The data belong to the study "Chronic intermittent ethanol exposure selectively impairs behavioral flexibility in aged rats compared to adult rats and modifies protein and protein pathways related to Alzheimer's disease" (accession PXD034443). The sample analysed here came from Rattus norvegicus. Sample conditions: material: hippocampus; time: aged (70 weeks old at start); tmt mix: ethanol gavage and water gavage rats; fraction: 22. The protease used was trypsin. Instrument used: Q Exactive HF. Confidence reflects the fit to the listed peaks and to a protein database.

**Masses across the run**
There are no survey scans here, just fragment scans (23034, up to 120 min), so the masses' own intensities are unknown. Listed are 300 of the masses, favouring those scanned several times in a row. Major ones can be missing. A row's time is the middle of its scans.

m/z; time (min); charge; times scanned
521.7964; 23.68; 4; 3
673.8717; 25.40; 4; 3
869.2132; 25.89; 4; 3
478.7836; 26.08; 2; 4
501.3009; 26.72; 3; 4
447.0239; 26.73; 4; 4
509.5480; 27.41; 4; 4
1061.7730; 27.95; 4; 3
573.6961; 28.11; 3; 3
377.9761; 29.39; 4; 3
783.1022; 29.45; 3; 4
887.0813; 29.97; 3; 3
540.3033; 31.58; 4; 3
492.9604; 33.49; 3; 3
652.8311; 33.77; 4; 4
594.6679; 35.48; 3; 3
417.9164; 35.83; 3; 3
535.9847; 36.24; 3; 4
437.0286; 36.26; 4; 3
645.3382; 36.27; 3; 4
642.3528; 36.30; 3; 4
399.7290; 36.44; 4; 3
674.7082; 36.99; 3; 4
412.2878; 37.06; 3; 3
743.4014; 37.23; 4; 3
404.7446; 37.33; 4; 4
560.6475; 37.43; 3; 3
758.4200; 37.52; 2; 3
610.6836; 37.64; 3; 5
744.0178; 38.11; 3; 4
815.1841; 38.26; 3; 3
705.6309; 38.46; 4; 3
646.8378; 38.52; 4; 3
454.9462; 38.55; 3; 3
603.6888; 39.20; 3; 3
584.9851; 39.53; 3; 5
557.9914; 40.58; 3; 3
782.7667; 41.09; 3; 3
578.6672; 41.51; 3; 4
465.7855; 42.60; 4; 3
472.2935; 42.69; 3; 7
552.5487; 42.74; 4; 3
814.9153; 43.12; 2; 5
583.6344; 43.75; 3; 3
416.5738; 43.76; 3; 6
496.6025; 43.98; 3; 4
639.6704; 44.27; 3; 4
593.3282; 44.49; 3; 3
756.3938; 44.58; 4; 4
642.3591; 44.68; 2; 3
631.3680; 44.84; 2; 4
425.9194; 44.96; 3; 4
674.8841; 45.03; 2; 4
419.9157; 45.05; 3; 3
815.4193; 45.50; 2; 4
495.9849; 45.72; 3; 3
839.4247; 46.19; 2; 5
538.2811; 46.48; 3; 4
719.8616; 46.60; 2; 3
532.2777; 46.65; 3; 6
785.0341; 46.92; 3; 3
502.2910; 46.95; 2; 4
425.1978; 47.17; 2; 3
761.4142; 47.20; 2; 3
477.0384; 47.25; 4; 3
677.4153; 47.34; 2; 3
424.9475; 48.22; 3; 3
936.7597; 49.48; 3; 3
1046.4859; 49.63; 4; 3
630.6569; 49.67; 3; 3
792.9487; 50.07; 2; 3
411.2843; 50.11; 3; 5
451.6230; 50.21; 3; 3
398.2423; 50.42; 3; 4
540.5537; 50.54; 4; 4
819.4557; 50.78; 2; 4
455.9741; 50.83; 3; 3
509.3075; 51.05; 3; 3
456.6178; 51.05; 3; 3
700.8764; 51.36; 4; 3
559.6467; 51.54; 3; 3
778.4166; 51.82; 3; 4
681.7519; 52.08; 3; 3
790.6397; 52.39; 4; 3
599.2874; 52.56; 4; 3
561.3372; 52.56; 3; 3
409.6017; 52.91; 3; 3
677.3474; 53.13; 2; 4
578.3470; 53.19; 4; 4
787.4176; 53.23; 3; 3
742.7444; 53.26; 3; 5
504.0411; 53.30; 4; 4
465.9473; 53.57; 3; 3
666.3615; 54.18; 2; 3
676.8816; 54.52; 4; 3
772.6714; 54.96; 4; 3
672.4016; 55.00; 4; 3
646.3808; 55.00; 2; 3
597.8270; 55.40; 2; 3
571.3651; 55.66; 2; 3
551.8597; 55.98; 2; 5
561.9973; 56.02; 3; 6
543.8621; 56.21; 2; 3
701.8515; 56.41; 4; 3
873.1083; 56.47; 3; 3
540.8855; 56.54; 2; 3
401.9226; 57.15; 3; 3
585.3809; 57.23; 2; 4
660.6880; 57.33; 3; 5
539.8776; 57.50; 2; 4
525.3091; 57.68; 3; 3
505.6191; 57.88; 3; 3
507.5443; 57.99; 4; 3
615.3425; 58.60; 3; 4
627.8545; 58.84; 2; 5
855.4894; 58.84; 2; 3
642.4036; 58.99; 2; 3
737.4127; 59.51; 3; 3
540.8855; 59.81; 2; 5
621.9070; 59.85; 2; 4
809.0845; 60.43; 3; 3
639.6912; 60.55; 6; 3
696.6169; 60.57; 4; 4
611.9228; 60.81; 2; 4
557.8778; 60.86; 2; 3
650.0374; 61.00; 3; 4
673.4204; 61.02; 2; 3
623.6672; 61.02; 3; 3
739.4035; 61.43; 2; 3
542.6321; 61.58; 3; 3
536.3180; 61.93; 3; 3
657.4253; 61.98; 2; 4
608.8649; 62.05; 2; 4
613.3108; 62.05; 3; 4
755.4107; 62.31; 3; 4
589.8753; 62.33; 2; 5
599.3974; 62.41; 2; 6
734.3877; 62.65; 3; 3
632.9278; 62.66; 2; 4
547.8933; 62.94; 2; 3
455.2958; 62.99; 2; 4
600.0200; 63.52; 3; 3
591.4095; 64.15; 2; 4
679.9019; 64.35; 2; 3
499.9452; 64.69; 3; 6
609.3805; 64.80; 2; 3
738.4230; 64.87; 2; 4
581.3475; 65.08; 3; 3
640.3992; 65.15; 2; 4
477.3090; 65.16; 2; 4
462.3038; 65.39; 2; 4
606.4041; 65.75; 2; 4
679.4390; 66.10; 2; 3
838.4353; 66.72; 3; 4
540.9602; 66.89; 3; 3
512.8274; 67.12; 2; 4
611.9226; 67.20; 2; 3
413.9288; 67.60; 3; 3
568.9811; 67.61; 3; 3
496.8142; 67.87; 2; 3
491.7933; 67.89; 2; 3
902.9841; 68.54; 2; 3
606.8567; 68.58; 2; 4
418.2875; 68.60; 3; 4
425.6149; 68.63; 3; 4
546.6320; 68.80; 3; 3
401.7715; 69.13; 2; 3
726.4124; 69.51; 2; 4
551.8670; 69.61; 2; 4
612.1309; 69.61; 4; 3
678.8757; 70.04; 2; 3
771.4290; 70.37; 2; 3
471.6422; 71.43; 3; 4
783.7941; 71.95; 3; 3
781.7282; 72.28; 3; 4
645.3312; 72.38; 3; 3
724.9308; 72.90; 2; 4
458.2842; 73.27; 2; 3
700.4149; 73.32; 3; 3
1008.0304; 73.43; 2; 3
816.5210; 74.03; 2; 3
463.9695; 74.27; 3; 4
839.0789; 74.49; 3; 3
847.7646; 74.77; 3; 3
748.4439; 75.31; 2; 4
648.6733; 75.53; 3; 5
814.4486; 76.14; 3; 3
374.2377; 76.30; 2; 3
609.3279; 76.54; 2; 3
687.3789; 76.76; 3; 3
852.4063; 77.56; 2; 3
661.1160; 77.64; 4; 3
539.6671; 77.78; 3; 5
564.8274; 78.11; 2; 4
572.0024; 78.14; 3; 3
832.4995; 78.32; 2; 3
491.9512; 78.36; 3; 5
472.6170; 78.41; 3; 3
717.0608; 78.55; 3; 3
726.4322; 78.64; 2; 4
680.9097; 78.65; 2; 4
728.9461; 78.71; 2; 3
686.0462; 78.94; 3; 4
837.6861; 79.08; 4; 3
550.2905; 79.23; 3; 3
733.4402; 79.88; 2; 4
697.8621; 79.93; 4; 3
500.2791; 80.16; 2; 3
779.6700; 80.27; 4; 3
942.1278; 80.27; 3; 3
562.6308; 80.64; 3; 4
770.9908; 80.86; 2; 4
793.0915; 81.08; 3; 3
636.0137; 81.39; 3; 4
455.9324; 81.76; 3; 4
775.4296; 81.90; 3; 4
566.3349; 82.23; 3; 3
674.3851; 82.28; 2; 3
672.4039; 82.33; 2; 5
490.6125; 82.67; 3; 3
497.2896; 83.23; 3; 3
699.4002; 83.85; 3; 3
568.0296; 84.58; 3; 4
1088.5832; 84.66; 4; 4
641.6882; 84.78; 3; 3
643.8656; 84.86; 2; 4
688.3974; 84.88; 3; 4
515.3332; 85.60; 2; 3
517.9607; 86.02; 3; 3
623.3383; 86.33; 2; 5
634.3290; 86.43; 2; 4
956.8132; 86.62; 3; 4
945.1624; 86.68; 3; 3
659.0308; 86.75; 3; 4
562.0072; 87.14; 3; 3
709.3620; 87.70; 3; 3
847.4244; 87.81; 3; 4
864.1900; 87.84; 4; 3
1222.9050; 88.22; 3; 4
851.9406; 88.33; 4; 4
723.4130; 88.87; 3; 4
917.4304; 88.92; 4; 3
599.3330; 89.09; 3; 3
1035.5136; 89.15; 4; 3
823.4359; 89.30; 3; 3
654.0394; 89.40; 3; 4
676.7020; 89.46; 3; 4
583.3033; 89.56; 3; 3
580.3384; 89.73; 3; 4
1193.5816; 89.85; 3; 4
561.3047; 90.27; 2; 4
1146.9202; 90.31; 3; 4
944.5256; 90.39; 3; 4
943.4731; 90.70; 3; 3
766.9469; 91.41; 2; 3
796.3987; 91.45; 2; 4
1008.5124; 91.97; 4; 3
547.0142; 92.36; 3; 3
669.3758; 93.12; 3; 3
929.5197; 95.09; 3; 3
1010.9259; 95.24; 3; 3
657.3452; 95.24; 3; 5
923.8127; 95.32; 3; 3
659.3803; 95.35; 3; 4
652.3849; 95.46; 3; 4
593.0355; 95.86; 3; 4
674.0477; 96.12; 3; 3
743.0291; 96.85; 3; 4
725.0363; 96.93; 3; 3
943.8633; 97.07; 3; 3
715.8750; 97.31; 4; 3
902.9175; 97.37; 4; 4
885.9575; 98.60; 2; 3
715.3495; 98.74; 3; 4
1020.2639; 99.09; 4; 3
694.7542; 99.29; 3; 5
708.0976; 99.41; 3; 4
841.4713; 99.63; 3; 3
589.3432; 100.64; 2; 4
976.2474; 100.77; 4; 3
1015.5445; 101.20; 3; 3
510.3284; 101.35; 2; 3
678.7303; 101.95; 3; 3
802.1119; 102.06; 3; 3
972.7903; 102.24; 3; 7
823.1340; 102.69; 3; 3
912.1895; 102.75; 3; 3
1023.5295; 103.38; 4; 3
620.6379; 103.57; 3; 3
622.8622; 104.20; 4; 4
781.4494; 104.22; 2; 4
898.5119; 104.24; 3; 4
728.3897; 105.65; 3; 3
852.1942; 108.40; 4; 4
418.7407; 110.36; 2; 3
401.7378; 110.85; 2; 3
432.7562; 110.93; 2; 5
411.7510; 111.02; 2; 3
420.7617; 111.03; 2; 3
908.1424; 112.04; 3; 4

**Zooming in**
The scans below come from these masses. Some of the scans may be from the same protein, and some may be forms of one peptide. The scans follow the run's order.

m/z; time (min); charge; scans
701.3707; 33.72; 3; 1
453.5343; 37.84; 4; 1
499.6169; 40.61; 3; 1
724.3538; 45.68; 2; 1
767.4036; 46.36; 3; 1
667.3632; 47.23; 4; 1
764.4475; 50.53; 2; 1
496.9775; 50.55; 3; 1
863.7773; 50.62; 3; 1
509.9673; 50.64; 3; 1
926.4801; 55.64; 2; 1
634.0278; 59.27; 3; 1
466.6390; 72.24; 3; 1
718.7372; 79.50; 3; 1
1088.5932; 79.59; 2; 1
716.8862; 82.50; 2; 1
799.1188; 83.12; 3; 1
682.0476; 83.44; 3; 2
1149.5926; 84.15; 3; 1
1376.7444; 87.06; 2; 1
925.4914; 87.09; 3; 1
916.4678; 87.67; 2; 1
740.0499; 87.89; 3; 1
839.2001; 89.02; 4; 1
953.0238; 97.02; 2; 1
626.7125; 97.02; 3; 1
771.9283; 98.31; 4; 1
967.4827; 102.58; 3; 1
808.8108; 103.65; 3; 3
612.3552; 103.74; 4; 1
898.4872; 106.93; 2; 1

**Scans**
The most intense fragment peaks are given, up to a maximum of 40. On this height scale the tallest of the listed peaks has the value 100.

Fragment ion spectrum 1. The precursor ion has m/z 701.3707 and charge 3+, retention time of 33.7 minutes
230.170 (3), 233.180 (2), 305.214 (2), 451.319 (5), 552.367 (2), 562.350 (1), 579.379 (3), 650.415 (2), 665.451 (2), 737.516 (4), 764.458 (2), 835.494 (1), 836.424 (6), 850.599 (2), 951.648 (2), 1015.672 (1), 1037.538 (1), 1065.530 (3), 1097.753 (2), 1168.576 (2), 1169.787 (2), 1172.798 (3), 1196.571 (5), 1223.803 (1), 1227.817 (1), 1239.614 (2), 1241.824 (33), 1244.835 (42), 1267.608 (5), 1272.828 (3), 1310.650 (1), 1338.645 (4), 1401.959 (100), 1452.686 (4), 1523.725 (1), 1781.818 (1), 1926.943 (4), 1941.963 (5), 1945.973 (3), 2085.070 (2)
Top candidate: [+304.2071]-REMDQTMAANAQK[+304.2071] (confidence 0.99)
Peak labels:
836.424: b4
1267.608: b8
451.319: y1
1196.571: b7
1452.686: b10
1338.645: b9
1065.530: b6
579.379: y2
650.415: y3
1168.576: a7
764.458: y4
305.214: intact tag
1239.614: a8
1037.538: a6
1523.725: b11
1310.650: a9
835.494: y5
562.350: y2-NH3

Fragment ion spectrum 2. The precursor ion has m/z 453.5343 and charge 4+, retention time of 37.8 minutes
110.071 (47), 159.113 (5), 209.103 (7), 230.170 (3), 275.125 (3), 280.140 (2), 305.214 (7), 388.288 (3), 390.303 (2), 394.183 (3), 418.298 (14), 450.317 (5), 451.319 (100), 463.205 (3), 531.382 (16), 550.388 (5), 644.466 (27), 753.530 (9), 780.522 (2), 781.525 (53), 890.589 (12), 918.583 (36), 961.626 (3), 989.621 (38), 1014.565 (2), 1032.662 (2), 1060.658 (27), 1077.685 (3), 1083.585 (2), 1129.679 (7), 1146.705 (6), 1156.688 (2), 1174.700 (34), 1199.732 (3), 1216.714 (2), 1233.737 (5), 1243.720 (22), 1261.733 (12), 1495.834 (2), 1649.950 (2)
Top candidate: [+304.2071]-ILLHHAANSVK[+304.2071] (confidence 0.99)
Peak labels:
451.319: y1
781.525: b4
110.071: imm. H
989.621: b6
918.583: b5
1174.700: b8
1060.658: b7
644.466: b3
1243.720: b9-H2O
531.382: b2
418.298: b1
890.589: a5
1261.733: b9
753.530: a4
305.214: intact tag
209.103: int(HA)
1146.705: a8
550.388: y2
1233.737: a9
394.183: int(HAAN)
961.626: a6
275.125: int(HH)
1032.662: a7
390.303: a1
280.140: int(HAA)
1156.688: b8-H2O

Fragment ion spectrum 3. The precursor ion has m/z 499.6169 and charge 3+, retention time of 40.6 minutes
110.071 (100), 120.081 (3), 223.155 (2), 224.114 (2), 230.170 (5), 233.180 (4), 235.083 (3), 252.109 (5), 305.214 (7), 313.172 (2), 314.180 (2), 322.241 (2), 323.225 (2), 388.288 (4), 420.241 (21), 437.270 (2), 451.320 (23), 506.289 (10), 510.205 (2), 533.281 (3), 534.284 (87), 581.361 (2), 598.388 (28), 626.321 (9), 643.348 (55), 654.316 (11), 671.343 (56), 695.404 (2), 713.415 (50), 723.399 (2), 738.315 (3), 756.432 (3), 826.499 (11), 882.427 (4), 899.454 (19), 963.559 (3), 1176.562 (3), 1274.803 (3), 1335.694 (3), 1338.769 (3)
Top candidate: [+304.2071]-DNHIDFK[+304.2071] (confidence 0.99)
Peak labels:
110.071: imm. H
534.284: b2
671.343: b3
643.348: a3
713.415: y3
598.388: y2
451.320: y1
420.241: b1
899.454: b5
826.499: y4
654.316: b3-NH3
506.289: a2
305.214: intact tag
252.109: int(NH)
882.427: b5-NH3
120.081: imm. F
963.559: y5
224.114: int(NH-CO)
581.361: y2-NH3
695.404: y3-H2O

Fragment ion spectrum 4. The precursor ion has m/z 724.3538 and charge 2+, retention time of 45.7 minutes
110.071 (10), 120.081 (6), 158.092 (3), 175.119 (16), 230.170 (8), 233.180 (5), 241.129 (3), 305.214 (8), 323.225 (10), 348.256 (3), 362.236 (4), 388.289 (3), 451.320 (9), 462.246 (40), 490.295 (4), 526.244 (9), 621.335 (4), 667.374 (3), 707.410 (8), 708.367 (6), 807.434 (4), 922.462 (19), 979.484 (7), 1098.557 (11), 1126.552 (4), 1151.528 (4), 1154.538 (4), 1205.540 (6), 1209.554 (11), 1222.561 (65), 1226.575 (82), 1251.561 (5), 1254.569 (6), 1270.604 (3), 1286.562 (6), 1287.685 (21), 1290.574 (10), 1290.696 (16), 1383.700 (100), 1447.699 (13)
Top candidate: [+304.2071]-GQMSVDGFM[+15.9949]R (confidence 0.99)
Peak labels:
462.246: y4-CH4SO
922.462: b6
175.119: y1
1447.699: parent
1098.557: a8
526.244: y4
305.214: intact tag
979.484: b7
708.367: b4
120.081: imm. F
1126.552: b8
621.335: b3
490.295: b2
807.434: b5
362.236: b1
158.092: y1-NH3

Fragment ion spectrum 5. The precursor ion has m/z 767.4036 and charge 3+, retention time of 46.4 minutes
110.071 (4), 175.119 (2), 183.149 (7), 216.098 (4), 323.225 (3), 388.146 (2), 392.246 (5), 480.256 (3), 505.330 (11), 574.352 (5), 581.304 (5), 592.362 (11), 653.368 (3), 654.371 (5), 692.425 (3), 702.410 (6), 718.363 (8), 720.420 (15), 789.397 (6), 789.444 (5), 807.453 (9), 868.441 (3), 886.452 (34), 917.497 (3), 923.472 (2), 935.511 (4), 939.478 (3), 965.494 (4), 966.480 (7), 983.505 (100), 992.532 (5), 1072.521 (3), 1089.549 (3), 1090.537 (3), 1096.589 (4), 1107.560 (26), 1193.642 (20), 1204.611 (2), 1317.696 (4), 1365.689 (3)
Top candidate: [+304.2071]-SLSQSQGDPLPPAHTGTFR (confidence 0.99)
Peak labels:
983.505: y9
886.452: y8
1107.560: b8
1193.642: y11
720.420: b4
592.362: b3
505.330: b2
807.453: b5
718.363: y6
966.480: y9-NH3
702.410: b4-H2O
789.397: y7
581.304: y5
574.352: b3-H2O
392.246: b1
992.532: b7
789.444: b5-H2O
965.494: y9-H2O
1317.696: b10
1096.589: y10
935.511: b6
110.071: imm. H
216.098: int(SQ)
1090.537: b8-NH3
1089.549: b8-H2O
939.478: b16++
917.497: b6-H2O
692.425: a4
1365.689: y13
480.256: y4
868.441: y8-H2O
175.119: y1
1204.611: b9
388.146: int(SQGD)

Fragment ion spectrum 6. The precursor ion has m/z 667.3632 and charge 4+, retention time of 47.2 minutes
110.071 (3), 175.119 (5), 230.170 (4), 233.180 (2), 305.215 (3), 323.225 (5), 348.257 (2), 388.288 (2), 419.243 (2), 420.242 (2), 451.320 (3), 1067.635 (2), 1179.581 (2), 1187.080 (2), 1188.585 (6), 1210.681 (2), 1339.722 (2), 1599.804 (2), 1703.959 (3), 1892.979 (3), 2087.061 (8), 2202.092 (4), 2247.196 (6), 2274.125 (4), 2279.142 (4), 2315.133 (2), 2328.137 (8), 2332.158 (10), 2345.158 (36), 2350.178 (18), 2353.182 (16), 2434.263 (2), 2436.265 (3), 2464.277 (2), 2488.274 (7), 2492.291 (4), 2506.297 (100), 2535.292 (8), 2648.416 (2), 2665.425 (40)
Top candidate: [+304.2071]-DK[+304.2071]SQMEEEK[+304.2071]TEMIR (confidence 0.90)
Peak labels:
2247.196: y13
175.119: y1
305.215: intact tag
420.242: b1
1339.722: y8
1599.804: y10
1067.635: b4
419.243: y3
1210.681: y7

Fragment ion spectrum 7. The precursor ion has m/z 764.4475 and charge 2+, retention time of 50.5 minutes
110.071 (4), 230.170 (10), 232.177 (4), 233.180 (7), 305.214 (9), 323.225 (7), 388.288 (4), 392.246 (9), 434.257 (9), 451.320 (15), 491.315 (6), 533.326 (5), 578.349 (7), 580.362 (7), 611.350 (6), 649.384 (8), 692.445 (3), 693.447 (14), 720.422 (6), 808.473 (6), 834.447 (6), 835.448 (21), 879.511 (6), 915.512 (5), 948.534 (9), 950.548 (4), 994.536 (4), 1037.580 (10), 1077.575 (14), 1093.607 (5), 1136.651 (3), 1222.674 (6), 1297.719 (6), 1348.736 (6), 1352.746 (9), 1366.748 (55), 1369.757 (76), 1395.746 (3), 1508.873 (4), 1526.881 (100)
Top candidate: [+304.2071]-SVSAADLEK[+304.2071] (confidence 0.99)
Peak labels:
835.448: b6
451.320: y1
1077.575: b8
693.447: y3
1037.580: y7
305.214: intact tag
948.534: b7
392.246: b1
649.384: b4
578.349: b3
580.362: y2
720.422: b5
879.511: y5
491.315: b2
808.473: y4
950.548: y6
1136.651: y8

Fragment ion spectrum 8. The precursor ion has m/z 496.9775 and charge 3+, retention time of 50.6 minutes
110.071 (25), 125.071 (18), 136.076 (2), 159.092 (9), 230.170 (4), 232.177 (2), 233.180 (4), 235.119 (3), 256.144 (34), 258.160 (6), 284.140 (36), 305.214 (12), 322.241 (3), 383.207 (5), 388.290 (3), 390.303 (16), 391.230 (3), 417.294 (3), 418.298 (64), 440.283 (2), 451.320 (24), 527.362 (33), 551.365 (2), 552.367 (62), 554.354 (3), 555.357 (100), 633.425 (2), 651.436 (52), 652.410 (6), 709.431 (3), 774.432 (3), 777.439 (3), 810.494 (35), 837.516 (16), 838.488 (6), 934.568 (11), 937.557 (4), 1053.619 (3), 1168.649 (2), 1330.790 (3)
Top candidate: [+304.2071]-LHPWVTK[+304.2071] (confidence 0.99)
Peak labels:
555.357: b2
418.298: b1
552.367: y2
651.436: y3
284.140: int(PW)
810.494: a4
256.144: int(PW-CO)
527.362: a2
110.071: imm. H
451.320: y1
390.303: a1
837.516: y4
305.214: intact tag
934.568: y5
159.092: imm. W
838.488: b4
652.410: b3
383.207: int(PWV)
937.557: b5
235.119: int(HP)
1053.619: y6-H2O
633.425: y3-H2O

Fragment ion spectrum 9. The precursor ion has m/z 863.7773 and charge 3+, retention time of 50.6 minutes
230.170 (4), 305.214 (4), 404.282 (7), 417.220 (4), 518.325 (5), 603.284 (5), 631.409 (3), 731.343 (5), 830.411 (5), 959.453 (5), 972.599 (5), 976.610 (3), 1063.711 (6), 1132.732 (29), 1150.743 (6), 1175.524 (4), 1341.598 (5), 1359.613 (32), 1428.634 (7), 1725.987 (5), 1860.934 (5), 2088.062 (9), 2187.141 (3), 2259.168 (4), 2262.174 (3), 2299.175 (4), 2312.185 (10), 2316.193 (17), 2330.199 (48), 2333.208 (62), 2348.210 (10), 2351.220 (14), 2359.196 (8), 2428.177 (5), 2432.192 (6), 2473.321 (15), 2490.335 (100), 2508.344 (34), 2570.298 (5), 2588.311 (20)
Top candidate: [+304.2071]-VNLK[+304.2071]S[+79.9663]PSSEEVQGENAGR (confidence 0.85) / [+304.2071]-VNLK[+304.2071]SPS[+79.9663]SEEVQGENAGR (confidence 0.10)
Peak labels for the first candidate:
1359.613: y13
1132.732: b5-H3PO4
2088.062: y17-H3PO4
404.282: b1
1428.634: y14-H3PO4
1063.711: b4
959.453: y9
1860.934: y15-H3PO4
830.411: y8
603.284: y6
731.343: y7
1341.598: y13-H2O
518.325: b2
1175.524: y11
417.220: y4
305.214: intact tag
631.409: b3

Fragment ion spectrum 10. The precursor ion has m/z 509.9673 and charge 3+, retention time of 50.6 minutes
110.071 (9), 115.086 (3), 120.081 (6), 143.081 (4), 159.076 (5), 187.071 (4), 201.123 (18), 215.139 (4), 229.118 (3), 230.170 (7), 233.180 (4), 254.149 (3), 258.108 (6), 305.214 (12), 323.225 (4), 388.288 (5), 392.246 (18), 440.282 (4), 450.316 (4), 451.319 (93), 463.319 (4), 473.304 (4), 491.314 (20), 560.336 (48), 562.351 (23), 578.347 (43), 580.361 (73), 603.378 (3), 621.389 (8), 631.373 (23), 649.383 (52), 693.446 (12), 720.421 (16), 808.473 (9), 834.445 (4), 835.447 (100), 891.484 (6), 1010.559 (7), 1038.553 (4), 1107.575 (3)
Same neutral mass as scan 7, in a different charge state and at about the same time. Recurring here: that scan's b3, b4, b5, b6, y1, y2, y3 and y4.
Top candidate: [+304.2071]-SVSAADLEK[+304.2071] (confidence 0.99)
Peak labels:
835.447: b6
451.319: y1
580.361: y2
649.383: b4
560.336: b3-H2O
578.347: b3
562.351: y2-H2O
631.373: b4-H2O
491.314: b2
201.123: int(DL-CO)
392.246: b1
720.421: b5
693.446: y3
305.214: intact tag
808.473: y4
621.389: a4
258.108: int(AAD)
159.076: int(SA)
463.319: a2
187.071: int(AD)
143.081: int(AA)
473.304: b2-H2O
229.118: int(DL)
115.086: int(AA-CO)

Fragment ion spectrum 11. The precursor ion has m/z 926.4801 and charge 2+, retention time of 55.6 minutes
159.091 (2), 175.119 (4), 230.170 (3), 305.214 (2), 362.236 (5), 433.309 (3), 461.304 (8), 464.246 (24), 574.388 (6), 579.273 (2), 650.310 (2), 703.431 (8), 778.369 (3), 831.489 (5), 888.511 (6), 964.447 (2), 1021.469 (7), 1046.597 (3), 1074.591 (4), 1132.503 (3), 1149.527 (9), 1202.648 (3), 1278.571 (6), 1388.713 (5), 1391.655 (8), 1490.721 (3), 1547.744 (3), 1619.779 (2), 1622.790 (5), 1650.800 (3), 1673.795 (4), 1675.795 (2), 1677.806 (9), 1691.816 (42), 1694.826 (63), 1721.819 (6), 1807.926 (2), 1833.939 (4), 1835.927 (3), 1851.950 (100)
Top candidate: [+304.2071]-GVLEQGWQADSTTR (confidence 0.99)
Peak labels:
1851.950: parent
464.246: y4
1149.527: y10
1391.655: y12
703.431: b4
461.304: b2
1021.469: y9
888.511: b6
574.388: b3
1278.571: y11
362.236: b1
831.489: b5
1388.713: b10
175.119: y1
1074.591: b7
433.309: a2
1132.503: y10-NH3
1490.721: y13
1202.648: b8
1046.597: a7
778.369: y7
650.310: y6
579.273: y5
964.447: y8
305.214: intact tag
159.091: imm. W

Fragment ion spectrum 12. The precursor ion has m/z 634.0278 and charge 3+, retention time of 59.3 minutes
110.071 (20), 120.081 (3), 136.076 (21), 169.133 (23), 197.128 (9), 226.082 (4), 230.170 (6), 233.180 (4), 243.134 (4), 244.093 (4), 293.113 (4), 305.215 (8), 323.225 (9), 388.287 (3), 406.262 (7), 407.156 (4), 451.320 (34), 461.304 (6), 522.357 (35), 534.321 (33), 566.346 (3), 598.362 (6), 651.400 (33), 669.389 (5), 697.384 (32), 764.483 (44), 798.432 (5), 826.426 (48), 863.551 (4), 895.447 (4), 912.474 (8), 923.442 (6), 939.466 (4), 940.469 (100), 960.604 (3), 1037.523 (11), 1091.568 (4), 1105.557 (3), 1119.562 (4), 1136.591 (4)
Top candidate: [+304.2071]-TQYENPVLEAK[+304.2071] (confidence 0.99)
Peak labels:
940.469: b5
826.426: b4
764.483: y4
522.357: y2
451.320: y1
651.400: y3
534.321: b2
697.384: b3
169.133: int(PV-CO)
136.076: imm. Y
1037.523: b6
197.128: int(PV)
912.474: a5
305.215: intact tag
406.262: b1
923.442: b5-NH3
798.432: a4
669.389: a3
1136.591: b7
407.156: int(YEN)
243.134: int(LE)
226.082: int(EN-H2O)
1119.562: b7-NH3
244.093: int(EN)
863.551: y5
293.113: int(YE)
960.604: y6

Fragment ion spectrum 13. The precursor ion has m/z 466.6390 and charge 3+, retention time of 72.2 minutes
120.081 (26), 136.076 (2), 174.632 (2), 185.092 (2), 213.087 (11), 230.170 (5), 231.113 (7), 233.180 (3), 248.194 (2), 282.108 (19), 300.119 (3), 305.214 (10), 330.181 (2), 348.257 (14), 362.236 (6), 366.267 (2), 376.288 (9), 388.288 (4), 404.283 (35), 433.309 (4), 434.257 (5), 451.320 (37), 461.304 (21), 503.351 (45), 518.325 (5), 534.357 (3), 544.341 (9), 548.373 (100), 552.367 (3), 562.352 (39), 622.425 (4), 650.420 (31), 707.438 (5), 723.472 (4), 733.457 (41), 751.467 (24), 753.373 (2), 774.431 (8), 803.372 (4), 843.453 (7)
Top candidate: [+304.2071]-VVFTVPK[+304.2071] (confidence 0.99)
Peak labels:
548.373: y2
503.351: b2
733.457: b4-H2O
451.320: y1
404.283: b1
650.420: b3
120.081: imm. F
751.467: b4
305.214: intact tag
376.288: a1
433.309: y1-H2O
622.425: a3
723.472: a4

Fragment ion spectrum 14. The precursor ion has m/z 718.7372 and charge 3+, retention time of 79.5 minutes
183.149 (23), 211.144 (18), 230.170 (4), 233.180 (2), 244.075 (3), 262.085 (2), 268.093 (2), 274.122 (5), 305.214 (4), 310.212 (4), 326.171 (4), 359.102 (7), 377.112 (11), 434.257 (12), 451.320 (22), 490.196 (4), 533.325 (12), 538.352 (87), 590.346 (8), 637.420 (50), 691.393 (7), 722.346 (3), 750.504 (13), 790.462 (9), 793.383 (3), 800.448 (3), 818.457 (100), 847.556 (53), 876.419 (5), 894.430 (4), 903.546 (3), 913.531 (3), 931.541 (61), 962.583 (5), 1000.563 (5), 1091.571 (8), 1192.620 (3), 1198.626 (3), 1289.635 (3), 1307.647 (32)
Top candidate: [+304.2071]-EVGEVLC[+57.0215]TDPLVSK[+304.2071] (confidence 0.99)
Peak labels:
818.457: b5
538.352: y2
931.541: b6
847.556: y5
637.420: y3
1307.647: b9
183.149: int(PL-CO)
451.320: y1
211.144: int(PL)
750.504: y4
434.257: b1
533.325: b2
377.112: int(C[+57.0215]TD)
790.462: a5
1091.571: b7
590.346: b3
359.102: int(C[+57.0215]TD-H2O)
962.583: y6
274.122: int(LC[+57.0215])
310.212: int(PLV)
490.196: int(LC[+57.0215]TD)
326.171: int(DPL)
305.214: intact tag
1289.635: b9-H2O
903.546: a6
800.448: b5-H2O
1192.620: b8
913.531: b6-H2O
244.075: int(C[+57.0215]T-H2O)
262.085: int(C[+57.0215]T)

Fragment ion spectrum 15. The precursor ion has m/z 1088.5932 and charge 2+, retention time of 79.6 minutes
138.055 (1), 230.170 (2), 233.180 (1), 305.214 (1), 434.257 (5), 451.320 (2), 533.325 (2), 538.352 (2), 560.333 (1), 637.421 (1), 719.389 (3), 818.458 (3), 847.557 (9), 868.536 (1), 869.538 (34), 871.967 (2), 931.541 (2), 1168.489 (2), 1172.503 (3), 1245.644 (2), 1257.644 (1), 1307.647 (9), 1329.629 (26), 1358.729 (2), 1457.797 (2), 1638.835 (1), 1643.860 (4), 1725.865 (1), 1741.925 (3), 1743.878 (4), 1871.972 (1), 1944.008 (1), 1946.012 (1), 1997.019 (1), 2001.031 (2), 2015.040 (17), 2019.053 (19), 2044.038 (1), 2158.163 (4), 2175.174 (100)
Compared with scan 14, the neutral mass is about 21.98 Da heavier. The peaks in common include that scan's b1, b2, b5, b6, y1, y2, y3 and y5. Shifted by that mass: scan 14's b9 to 1329.629.
Top candidate: [+304.2071]-EVGEVLC[+57.0215]TDPLVSK[+304.2071] + a sodium ion in place of a proton (+21.982 Da) (site open) (confidence 0.90)
Peak labels:
1329.629: b9
847.557: y5
434.257: b1
1643.860: y12
719.389: b4
818.458: b5
533.325: b2
538.352: y2
1358.729: y9
931.541: b6
871.967: y13++
1457.797: y10
1245.644: y8
451.320: y1
305.214: intact tag
1725.865: b13
1638.835: b12
637.421: y3

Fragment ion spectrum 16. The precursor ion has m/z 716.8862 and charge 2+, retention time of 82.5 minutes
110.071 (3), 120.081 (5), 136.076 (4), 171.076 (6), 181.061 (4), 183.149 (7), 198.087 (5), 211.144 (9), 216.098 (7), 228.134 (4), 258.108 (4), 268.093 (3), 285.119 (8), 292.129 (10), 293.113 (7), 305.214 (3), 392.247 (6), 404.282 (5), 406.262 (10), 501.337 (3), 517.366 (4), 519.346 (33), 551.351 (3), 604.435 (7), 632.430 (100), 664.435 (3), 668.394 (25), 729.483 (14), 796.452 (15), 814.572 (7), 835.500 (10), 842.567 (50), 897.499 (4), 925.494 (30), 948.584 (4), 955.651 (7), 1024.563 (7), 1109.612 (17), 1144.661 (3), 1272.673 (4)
Top candidate: [+304.2071]-SYIQEVVQY (confidence 0.98)
Peak labels:
925.494: b5
668.394: b3
796.452: b4
292.129: y2-H2O
1024.563: b6
293.113: y2-NH3
392.247: b1
136.076: imm. Y
897.499: a5
305.214: intact tag

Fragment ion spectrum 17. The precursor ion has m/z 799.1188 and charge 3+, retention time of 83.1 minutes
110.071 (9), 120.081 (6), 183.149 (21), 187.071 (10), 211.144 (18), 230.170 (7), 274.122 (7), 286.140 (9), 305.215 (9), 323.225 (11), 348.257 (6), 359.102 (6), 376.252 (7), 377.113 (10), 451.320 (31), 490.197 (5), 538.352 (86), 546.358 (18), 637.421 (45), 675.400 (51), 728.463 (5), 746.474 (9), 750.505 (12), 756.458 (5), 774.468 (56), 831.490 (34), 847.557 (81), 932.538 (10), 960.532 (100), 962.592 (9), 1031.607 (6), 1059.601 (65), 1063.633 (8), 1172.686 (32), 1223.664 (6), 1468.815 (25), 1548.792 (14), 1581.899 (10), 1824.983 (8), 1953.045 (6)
Against scan 14, this peptide measures about 241.14 Da heavier. The peaks in common include that scan's y1, y2, y3, y4, y5 and y6. Shifted by that mass: scan 14's b1 to 675.400 (b3 here), b2 to 774.468 (b4 here), b3 to 831.490 (b5 here), b5 to 1059.601 (b7 here), b6 to 1172.686 (b8 here).
Top candidate: [+304.2071]-AK[+42.0106]EVGEVLC[+57.0215]TDPLVSK[+304.2071] (confidence 0.90)
Peak labels:
960.532: b6
538.352: y2
847.557: y5
1059.601: b7
774.468: b4
675.400: b3
637.421: y3
831.490: b5
1172.686: b8
451.320: y1
183.149: int(PL-CO)
211.144: int(PL)
546.358: b2
1548.792: b11
750.505: y4
377.113: int(C[+57.0215]TD)
932.538: a6
187.071: int(GE)
962.592: y6
305.215: intact tag
746.474: a4
286.140: int(EVG)
1063.633: y7
376.252: b1
274.122: int(LC[+57.0215])
1031.607: a7
359.102: int(C[+57.0215]TD-H2O)
1223.664: y8
348.257: a1
490.197: int(LC[+57.0215]TD)
756.458: b4-H2O

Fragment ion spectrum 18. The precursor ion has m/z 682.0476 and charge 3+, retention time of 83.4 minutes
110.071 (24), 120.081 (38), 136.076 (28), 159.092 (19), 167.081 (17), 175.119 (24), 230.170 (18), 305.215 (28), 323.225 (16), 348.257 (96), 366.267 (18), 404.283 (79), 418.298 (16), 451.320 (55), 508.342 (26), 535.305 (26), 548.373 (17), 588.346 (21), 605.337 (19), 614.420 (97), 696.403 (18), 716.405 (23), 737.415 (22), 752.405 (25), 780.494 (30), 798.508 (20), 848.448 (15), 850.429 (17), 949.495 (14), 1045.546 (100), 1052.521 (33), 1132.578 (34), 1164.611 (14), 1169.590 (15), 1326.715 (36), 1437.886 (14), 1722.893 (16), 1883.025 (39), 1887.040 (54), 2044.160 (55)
Top candidate: [+304.2071]-WNFIQNGAIMNK[+304.2071] (confidence 0.90)
Peak labels:
451.320: y1
120.081: imm. F
305.215: intact tag
752.405: b3
605.337: b2
159.092: imm. W
696.403: y3
1164.611: b7

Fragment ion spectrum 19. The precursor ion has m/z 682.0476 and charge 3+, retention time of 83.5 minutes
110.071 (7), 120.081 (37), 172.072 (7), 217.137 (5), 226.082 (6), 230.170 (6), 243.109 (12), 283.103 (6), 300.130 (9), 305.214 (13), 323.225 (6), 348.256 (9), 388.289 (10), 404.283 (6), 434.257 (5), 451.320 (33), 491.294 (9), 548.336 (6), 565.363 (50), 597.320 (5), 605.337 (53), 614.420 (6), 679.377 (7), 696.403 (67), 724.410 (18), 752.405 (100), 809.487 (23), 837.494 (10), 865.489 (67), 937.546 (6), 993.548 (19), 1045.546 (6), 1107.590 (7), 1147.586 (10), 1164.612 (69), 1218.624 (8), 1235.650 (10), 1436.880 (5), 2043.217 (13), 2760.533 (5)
The same precursor as scan 18 and at about the same time. Shared peaks include scan 18's b2, b3, b7, y1 and y3.
Top candidate: [+304.2071]-WNFIQNGAIMNK[+304.2071] (confidence 0.99)
Peak labels:
752.405: b3
1164.612: b7
865.489: b4
696.403: y3
605.337: b2
565.363: y2
120.081: imm. F
451.320: y1
809.487: y4
993.548: b5
724.410: a3
305.214: intact tag
243.109: int(QN)
837.494: a4
1235.650: b8
1147.586: b7-NH3
300.130: int(QNG)
491.294: b1
1218.624: b8-NH3
172.072: int(NG)
1107.590: b6
679.377: y3-NH3
548.336: y2-NH3
937.546: y6

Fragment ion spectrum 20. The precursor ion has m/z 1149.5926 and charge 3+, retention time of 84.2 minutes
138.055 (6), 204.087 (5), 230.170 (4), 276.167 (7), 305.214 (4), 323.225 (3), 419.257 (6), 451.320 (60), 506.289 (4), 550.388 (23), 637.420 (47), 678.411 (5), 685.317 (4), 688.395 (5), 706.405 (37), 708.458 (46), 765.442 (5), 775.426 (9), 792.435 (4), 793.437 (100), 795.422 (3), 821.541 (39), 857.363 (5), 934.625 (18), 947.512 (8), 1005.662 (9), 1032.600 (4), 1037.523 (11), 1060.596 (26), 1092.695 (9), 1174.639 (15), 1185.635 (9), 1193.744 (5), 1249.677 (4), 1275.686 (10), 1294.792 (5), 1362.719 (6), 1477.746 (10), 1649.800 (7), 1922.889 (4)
Top candidate: [+304.2071]-NSSLSPGLNTSN[+0.9840]GDGSETETTSAILASVK[+304.2071] (confidence 0.98)
Peak labels:
793.437: b5
451.320: y1
637.420: y3
708.458: y4
821.541: y5
706.405: b4
1060.596: b8
550.388: y2
934.625: y6
1174.639: b9
1275.686: b10
1477.746: b12
775.426: b5-H2O
1092.695: y8
1005.662: y7
947.512: b7
1649.800: b14
1362.719: b11
419.257: b1
765.442: a5
1193.744: y9
678.411: a4
1294.792: y10
688.395: b4-H2O
1922.889: b17
506.289: b2
305.214: intact tag
1032.600: a8

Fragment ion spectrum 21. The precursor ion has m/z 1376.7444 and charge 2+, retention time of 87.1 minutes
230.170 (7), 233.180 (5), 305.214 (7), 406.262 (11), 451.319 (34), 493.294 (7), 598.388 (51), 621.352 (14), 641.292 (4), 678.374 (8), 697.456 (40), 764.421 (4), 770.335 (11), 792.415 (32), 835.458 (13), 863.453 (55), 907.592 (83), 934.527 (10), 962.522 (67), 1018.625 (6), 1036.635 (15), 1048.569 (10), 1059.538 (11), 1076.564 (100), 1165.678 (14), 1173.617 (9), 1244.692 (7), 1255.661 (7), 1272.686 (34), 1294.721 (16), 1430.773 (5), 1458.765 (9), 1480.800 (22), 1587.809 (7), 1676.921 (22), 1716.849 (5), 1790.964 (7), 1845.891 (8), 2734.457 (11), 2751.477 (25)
Top candidate: [+304.2071]-TSQGNAVNPVWEEEPIVFK[+304.2071] (confidence 0.99)
Peak labels:
1076.564: b8
907.592: y5
962.522: b7
863.453: b6
598.388: y2
697.456: y3
1272.686: b10
451.319: y1
792.415: b5
1676.921: y11
1480.800: y9
1294.721: y8
1036.635: y6
1165.678: y7
621.352: b3
835.458: a6
406.262: b1
770.335: int(PVWEEE)
1059.538: b8-NH3
1048.569: a8
934.527: a7
1458.765: b11
1173.617: b9
678.374: b4
1845.891: b14
1790.964: y12
1244.692: a10
1255.661: b10-NH3
305.214: intact tag
1587.809: b12
493.294: b2
1018.625: y6-H2O
1716.849: b13
1430.773: a11
764.421: a5
641.292: int(PVWEE)

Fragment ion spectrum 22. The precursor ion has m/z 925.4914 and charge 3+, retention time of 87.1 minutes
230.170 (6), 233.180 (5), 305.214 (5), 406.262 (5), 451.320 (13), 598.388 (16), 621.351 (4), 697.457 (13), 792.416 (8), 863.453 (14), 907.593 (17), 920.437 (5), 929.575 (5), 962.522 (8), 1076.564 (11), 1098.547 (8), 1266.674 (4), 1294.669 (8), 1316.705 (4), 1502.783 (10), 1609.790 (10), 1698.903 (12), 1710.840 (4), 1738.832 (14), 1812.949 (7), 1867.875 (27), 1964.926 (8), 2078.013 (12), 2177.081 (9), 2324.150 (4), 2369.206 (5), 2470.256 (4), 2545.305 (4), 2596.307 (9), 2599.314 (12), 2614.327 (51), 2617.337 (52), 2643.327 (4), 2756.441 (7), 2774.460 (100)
Compared with scan 21, the neutral mass is about 21.98 Da heavier. Recurring here: that scan's b5, b6, b7, b8, y1, y2, y3 and y5. Shifted by that mass: scan 21's b12 to 1609.790, b13 to 1738.832, b14 to 1867.875, y8 to 1316.705, y9 to 1502.783.
Top candidate: [+304.2071]-TSQGNAVNPVWEEEPIVFK[+304.2071] plus a sodium ion in place of a proton (+21.982 Da), site not determined (confidence 0.90)
Peak labels:
2774.460: parent
1867.875: b14
907.593: y5
598.388: y2
863.453: b6
1738.832: b13
451.320: y1
697.457: y3
1698.903: y11
2078.013: b16
1076.564: b8
1609.790: b12
1502.783: y9
2177.081: b17
962.522: b7
1964.926: b15
792.416: b5
1812.949: y12
406.262: b1
305.214: intact tag
2369.206: y18
1316.705: y8
2324.150: b18
621.351: b3
1710.840: a13

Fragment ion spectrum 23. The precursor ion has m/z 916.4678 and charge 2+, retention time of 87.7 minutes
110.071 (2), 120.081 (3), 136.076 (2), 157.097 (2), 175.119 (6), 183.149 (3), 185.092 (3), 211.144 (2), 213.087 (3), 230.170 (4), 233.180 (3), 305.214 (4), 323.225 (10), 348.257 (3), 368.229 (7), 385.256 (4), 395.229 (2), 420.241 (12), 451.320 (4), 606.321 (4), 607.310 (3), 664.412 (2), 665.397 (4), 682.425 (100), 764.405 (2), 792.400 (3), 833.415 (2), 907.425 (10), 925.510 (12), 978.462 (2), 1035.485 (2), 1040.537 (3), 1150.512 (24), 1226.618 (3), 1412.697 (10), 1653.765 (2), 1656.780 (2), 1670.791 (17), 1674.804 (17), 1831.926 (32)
Top candidate: [+304.2071]-DWWDAGDPSLPIR (confidence 0.99)
Peak labels:
682.425: y6
1831.926: parent
1150.512: b7
925.510: y9
420.241: b1
1412.697: y12
907.425: b4
368.229: y3-NH3
175.119: y1
665.397: y6-NH3
606.321: b2
305.214: intact tag
385.256: y3
792.400: b3
1040.537: y10
213.087: int(DP)
185.092: int(PS)
183.149: int(LP-CO)
1226.618: y11
211.144: int(LP)
395.229: int(PSLP)
978.462: b5
764.405: a3
664.412: y6-H2O
1035.485: b6
157.097: int(PS-CO)

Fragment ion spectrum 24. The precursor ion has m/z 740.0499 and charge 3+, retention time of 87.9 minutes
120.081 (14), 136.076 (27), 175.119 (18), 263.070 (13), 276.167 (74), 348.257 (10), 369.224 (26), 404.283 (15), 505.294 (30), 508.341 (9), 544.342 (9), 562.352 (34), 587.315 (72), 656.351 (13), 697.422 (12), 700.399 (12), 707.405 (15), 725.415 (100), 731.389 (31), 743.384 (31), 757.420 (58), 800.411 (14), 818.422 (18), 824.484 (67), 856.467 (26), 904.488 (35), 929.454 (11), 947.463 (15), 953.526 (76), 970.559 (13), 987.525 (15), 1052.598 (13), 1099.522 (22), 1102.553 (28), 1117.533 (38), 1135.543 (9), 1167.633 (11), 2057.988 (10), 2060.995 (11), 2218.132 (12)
Top candidate: [+304.2071]-VGTYVEVDM[+15.9949]FGLPVDTR (confidence 0.99)
Peak labels:
725.415: b4
953.526: b6
276.167: y2
587.315: y5
824.484: b5
757.420: y7
904.488: y8
562.352: b3
1102.553: y10-CH4SO
136.076: imm. Y
175.119: y1
404.283: b1
707.405: b4-H2O
987.525: y9-CH4SO
120.081: imm. F
263.070: int(DM[+15.9949])
1052.598: b7
700.399: y6
2218.132: parent
697.422: a4
544.342: b3-H2O

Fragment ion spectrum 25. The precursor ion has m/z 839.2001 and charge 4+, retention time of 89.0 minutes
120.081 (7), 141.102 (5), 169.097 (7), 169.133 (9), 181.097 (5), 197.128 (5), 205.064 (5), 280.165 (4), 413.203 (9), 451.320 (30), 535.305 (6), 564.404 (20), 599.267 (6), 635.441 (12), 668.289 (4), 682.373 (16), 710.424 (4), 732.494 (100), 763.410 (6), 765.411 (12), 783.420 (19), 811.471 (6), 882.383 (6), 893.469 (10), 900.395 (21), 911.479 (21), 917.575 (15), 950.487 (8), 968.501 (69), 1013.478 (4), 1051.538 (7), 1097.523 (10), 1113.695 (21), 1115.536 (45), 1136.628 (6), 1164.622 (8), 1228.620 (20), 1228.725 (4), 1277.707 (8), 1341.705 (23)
Top candidate: [+304.2071]-TEFTQGM[+15.9949]ILPTVN[+0.9840]GESVDPVGQPALK[+304.2071] (confidence 0.90)
Peak labels:
732.494: y4
968.501: b6
1115.536: b7
451.320: y1
1341.705: b9
1113.695: y8
911.479: b5
1228.620: b8
564.404: y2
783.420: b4
682.373: b3
917.575: y6
765.411: b4-H2O
635.441: y3
893.469: b5-H2O
1097.523: b7-H2O
413.203: int(PTVN[+0.9840])
169.133: int(PV-CO)
950.487: b6-H2O
1164.622: b8-CH4SO
1277.707: b9-CH4SO
1051.538: b7-CH4SO
120.081: imm. F
169.097: int(PA)
535.305: b2
599.267: int(PTVN[+0.9840]GE)
197.128: int(PV)
141.102: int(PA-CO)
205.064: int(GM[+15.9949])
1228.725: y9

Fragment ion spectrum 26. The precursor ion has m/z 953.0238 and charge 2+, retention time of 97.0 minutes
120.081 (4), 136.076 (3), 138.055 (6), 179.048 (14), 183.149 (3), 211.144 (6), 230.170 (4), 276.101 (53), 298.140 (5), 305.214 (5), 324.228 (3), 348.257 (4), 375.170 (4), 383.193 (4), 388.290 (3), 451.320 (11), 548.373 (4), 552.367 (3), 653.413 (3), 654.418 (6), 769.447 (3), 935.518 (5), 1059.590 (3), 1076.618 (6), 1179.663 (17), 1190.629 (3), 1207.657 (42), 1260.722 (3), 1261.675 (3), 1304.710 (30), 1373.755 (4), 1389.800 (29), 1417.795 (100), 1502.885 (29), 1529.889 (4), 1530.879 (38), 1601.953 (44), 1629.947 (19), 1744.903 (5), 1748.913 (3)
Top candidate: [+304.2071]-NRPSLFGMPLIVPC[+57.0215] (confidence 0.99)
Peak labels:
1417.795: b10
276.101: y2
1601.953: a12
1207.657: b8
1530.879: b11
1304.710: b9
1502.885: a11
1389.800: a10
1629.947: b12
1179.663: a8
179.048: y1
1076.618: b7
211.144: int(PL)
305.214: intact tag
120.081: imm. F
375.170: y3
183.149: int(PL-CO)
324.228: int(PLI)
1190.629: b8-NH3
1059.590: b7-NH3

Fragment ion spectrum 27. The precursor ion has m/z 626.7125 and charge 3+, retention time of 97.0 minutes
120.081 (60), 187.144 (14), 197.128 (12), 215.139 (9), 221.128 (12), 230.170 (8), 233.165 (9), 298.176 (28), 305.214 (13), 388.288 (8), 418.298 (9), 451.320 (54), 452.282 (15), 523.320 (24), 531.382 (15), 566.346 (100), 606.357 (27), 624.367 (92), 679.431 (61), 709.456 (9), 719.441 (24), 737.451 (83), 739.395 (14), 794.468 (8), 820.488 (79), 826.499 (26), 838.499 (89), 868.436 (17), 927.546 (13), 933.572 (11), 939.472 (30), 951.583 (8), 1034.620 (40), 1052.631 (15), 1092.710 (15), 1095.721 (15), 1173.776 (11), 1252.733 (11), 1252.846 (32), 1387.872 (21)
Top candidate: [+304.2071]-FATITLTFIDK[+304.2071] (confidence 0.99)
Peak labels:
566.346: y2
624.367: b3
838.499: b5
737.451: b4
820.488: b5-H2O
679.431: y3
120.081: imm. F
451.320: y1
1034.620: b7-H2O
606.357: b3-H2O
826.499: y4
523.320: b2
719.441: b4-H2O
1052.631: b7
452.282: b1
187.144: int(TI-CO)
927.546: y5
305.214: intact tag
197.128: int(TI-H2O)
933.572: b6-H2O
215.139: int(TI)
709.456: a4
951.583: b6

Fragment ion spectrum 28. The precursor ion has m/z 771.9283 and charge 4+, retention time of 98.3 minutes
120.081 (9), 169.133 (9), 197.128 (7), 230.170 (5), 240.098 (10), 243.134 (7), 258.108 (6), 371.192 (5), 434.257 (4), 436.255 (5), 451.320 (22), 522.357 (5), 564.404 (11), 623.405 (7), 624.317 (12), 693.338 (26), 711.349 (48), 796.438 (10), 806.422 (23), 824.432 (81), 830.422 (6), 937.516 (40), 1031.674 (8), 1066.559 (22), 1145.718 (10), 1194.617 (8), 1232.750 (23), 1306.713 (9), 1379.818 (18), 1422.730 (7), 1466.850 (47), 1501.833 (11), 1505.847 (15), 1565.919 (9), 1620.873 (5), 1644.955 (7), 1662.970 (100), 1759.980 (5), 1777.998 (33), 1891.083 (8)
Top candidate: unidentified

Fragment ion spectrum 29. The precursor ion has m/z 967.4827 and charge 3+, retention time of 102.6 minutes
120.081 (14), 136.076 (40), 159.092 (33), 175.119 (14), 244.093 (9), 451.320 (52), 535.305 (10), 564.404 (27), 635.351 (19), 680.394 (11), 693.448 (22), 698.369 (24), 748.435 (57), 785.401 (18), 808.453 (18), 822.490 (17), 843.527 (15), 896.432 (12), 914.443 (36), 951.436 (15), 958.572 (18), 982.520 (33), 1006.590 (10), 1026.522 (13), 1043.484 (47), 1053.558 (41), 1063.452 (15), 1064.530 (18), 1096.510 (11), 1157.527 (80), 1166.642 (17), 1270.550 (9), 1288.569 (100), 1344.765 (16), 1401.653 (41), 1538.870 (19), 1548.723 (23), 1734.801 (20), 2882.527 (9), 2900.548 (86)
Top candidate: [+304.2071]-TEYSEENMLFWLAC[+57.0215]EELK[+304.2071] (confidence 0.99)
Peak labels:
1288.569: b8
1157.527: b7
451.320: y1
1043.484: b6
1053.558: y6
1401.653: b9
136.076: imm. Y
914.443: b5
982.520: y5
159.092: imm. W
564.404: y2
698.369: b3
1548.723: b10
693.448: y3
1734.801: b11
785.401: b4
1166.642: y7
822.490: y4
120.081: imm. F
896.432: b5-H2O
535.305: b2
1270.550: b8-H2O
244.093: int(EN)
Probable second peptide in the scan: [+304.2071]-C[+57.0215]GILPISQESLILGDVAYYDYQGSLDEEEER, 4+, precursor 967.22. Ions: y1 175.119, b3 635.351, b4 748.435, b6 958.572, y9 1063.452

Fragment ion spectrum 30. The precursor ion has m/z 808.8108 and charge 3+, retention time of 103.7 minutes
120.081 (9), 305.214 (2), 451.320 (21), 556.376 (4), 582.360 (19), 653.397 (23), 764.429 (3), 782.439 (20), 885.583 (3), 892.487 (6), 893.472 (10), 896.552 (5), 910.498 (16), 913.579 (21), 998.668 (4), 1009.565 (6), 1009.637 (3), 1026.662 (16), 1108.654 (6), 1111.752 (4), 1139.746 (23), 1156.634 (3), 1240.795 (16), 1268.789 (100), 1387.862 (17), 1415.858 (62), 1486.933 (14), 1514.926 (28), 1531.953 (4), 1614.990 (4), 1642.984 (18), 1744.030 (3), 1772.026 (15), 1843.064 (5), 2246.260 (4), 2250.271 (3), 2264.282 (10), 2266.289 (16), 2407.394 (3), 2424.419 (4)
Top candidate: [+304.2071]-RLPLEILEFVQEAMK[+304.2071] (confidence 0.99)
Peak labels:
1268.789: b8
1415.858: b9
1514.926: b10
653.397: y3
1139.746: b7
451.320: y1
913.579: b5
782.439: y4
582.360: y2
1642.984: b11
1387.862: a9
1026.662: b6
910.498: y5
1240.795: a8
1772.026: b12
1486.933: a10
893.472: y5-NH3
120.081: imm. F
1009.565: y6
892.487: y5-H2O
1843.064: b13
896.552: b5-NH3
2424.419: parent
998.668: a6
1111.752: a7
1614.990: a11
1156.634: y7
764.429: y4-H2O
885.583: a5
1744.030: a12
1009.637: b6-NH3
305.214: intact tag

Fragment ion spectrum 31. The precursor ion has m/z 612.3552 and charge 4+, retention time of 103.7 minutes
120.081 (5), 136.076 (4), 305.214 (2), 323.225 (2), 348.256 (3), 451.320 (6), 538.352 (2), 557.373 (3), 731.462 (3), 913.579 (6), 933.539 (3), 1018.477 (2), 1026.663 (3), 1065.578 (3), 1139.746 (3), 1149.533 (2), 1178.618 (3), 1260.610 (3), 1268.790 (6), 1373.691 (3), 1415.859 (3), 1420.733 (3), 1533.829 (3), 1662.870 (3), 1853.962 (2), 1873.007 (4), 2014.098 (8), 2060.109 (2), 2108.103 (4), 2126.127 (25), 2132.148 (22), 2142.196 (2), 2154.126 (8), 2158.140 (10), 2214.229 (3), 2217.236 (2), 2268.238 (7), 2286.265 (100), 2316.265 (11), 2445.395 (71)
Top candidate: [+304.2071]-RLPLEILEFVQEAMK[+304.2071], carrying a sodium ion in place of a proton (+21.982 Da) at an undetermined site (confidence 0.40)
Peak labels:
913.579: b5
1268.790: b8
451.320: y1
120.081: imm. F
1873.007: y13
1533.829: y10
557.373: b2-NH3
1178.618: y7
1139.746: b7
1026.663: b6
1420.733: y9
1662.870: y11
1415.859: b9
305.214: intact tag

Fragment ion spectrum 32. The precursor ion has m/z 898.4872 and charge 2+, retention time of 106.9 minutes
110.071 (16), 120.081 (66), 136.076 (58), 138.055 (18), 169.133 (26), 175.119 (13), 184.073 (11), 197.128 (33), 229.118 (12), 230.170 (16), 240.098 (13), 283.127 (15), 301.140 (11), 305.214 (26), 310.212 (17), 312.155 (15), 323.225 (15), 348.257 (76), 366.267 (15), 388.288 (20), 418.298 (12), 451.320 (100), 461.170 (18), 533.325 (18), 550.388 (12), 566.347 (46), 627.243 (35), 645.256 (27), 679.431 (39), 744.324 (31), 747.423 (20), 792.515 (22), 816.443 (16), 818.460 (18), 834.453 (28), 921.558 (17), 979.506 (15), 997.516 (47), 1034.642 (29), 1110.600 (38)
Top candidate: no reliable match

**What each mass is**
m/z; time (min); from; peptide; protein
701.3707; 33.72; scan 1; [+304.2071]-REMDQTMAANAQK[+304.2071]; Cmpk1
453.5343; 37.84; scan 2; [+304.2071]-ILLHHAANSVK[+304.2071]; Aldh5a1
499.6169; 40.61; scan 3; [+304.2071]-DNHIDFK[+304.2071]; Usp32
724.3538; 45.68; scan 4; [+304.2071]-GQMSVDGFM[+15.9949]R; Plcb1
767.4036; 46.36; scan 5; [+304.2071]-SLSQSQGDPLPPAHTGTFR; Ctnnd2
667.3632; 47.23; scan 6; [+304.2071]-DK[+304.2071]SQMEEEK[+304.2071]TEMIR; Plcb1
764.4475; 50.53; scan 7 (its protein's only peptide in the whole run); [+304.2071]-SVSAADLEK[+304.2071]; Katnal1 (rests on one peptide)
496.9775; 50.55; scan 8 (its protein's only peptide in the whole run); [+304.2071]-LHPWVTK[+304.2071]; Camkk1 (rests on one peptide)
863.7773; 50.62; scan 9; [+304.2071]-VNLK[+304.2071]S[+79.9663]PSSEEVQGENAGR (site uncertain); Plcb1
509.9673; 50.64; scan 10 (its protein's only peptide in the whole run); [+304.2071]-SVSAADLEK[+304.2071]; Katnal1 (rests on one peptide)
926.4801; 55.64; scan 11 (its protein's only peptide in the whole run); [+304.2071]-GVLEQGWQADSTTR; Cops8 (rests on one peptide)
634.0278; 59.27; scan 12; [+304.2071]-TQYENPVLEAK[+304.2071]; Magi1
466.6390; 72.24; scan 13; [+304.2071]-VVFTVPK[+304.2071]; Magi1
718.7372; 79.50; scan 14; [+304.2071]-EVGEVLC[+57.0215]TDPLVSK[+304.2071]; Aldh5a1
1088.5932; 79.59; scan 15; [+304.2071]-EVGEVLC[+57.0215]TDPLVSK[+304.2071] + a sodium ion in place of a proton (+21.982 Da) (site open); Aldh5a1
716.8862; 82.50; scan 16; [+304.2071]-SYIQEVVQY; Plcb1
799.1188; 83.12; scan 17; [+304.2071]-AK[+42.0106]EVGEVLC[+57.0215]TDPLVSK[+304.2071]; Aldh5a1
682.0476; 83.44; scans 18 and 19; [+304.2071]-WNFIQNGAIMNK[+304.2071]; Galnt17
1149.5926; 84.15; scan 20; [+304.2071]-NSSLSPGLNTSN[+0.9840]GDGSETETTSAILASVK[+304.2071]; Ctnnd2
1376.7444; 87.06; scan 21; [+304.2071]-TSQGNAVNPVWEEEPIVFK[+304.2071]; Plcb1
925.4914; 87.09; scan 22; [+304.2071]-TSQGNAVNPVWEEEPIVFK[+304.2071] with a sodium ion in place of a proton (+21.982 Da) (unlocalised); Plcb1
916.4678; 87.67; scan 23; [+304.2071]-DWWDAGDPSLPIR; Galnt17
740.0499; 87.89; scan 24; [+304.2071]-VGTYVEVDM[+15.9949]FGLPVDTR; Plcb1
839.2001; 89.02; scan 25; [+304.2071]-TEFTQGM[+15.9949]ILPTVN[+0.9840]GESVDPVGQPALK[+304.2071]; Ahsa1
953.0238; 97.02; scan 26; [+304.2071]-NRPSLFGMPLIVPC[+57.0215]; Usp32
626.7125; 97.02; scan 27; [+304.2071]-FATITLTFIDK[+304.2071]; Ahsa1
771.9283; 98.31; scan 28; no label; -
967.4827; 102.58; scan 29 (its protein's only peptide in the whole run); [+304.2071]-TEYSEENMLFWLAC[+57.0215]EELK[+304.2071]; Rgs19 (rests on one peptide)
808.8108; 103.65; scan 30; [+304.2071]-RLPLEILEFVQEAMK[+304.2071]; Plcb1
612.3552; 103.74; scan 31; [+304.2071]-RLPLEILEFVQEAMK[+304.2071] plus a sodium ion in place of a proton (+21.982 Da), site not determined (only a guess); Plcb1, if the peptide is right
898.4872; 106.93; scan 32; no label; -

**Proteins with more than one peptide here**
- Scans 2, 14, 15 and 17: 3 peptides of Succinate-semialdehyde dehydrogenase, mitochondrial (Aldh5a1, P51650). These scans cover residues 252-267 and 279-289 of its 523 residues.
- Scans 3 and 26: 2 peptides of ubiquitinyl hydrolase 1 (Usp32, A0ABK0LXJ2). These scans cover residues 316-322 and 1167-1180 of its 1675 residues.
- Scans 4, 6, 9, 16, 21, 22, 24 and 30: 7 peptides of 1-phosphatidylinositol 4,5-bisphosphate phosphodiesterase beta-1 (Plcb1, P10687). These scans cover residues 288-297, 693-709, 717-735, 1087-1109, 1156-1170 and 1193-1210 of its 1216 residues. Scan 31 may belong here too.
- Scans 5 and 20: 2 peptides of Catenin delta 2 (Ctnnd2, F1M787). These scans cover residues 28-56 and 433-451 of its 1247 residues.
- Scans 12 and 13: 2 peptides of Membrane-associated guanylate kinase, WW and PDZ domain-containing protein 1 (Magi1, Q4L1J4). These scans cover residues 385-395 and 924-930 of its 1255 residues.
- Scans 18, 19 and 23: 2 peptides of Polypeptide N-acetylgalactosaminyltransferase (Galnt17, A0A9K3Y768). These scans cover residues 309-321 and 552-563 of its 598 residues.
- Scans 25 and 27: 2 peptides of Activator of 90 kDa heat shock protein ATPase homolog 1 (Ahsa1, M0R811). These scans cover residues 157-182 and 284-294 of its 338 residues.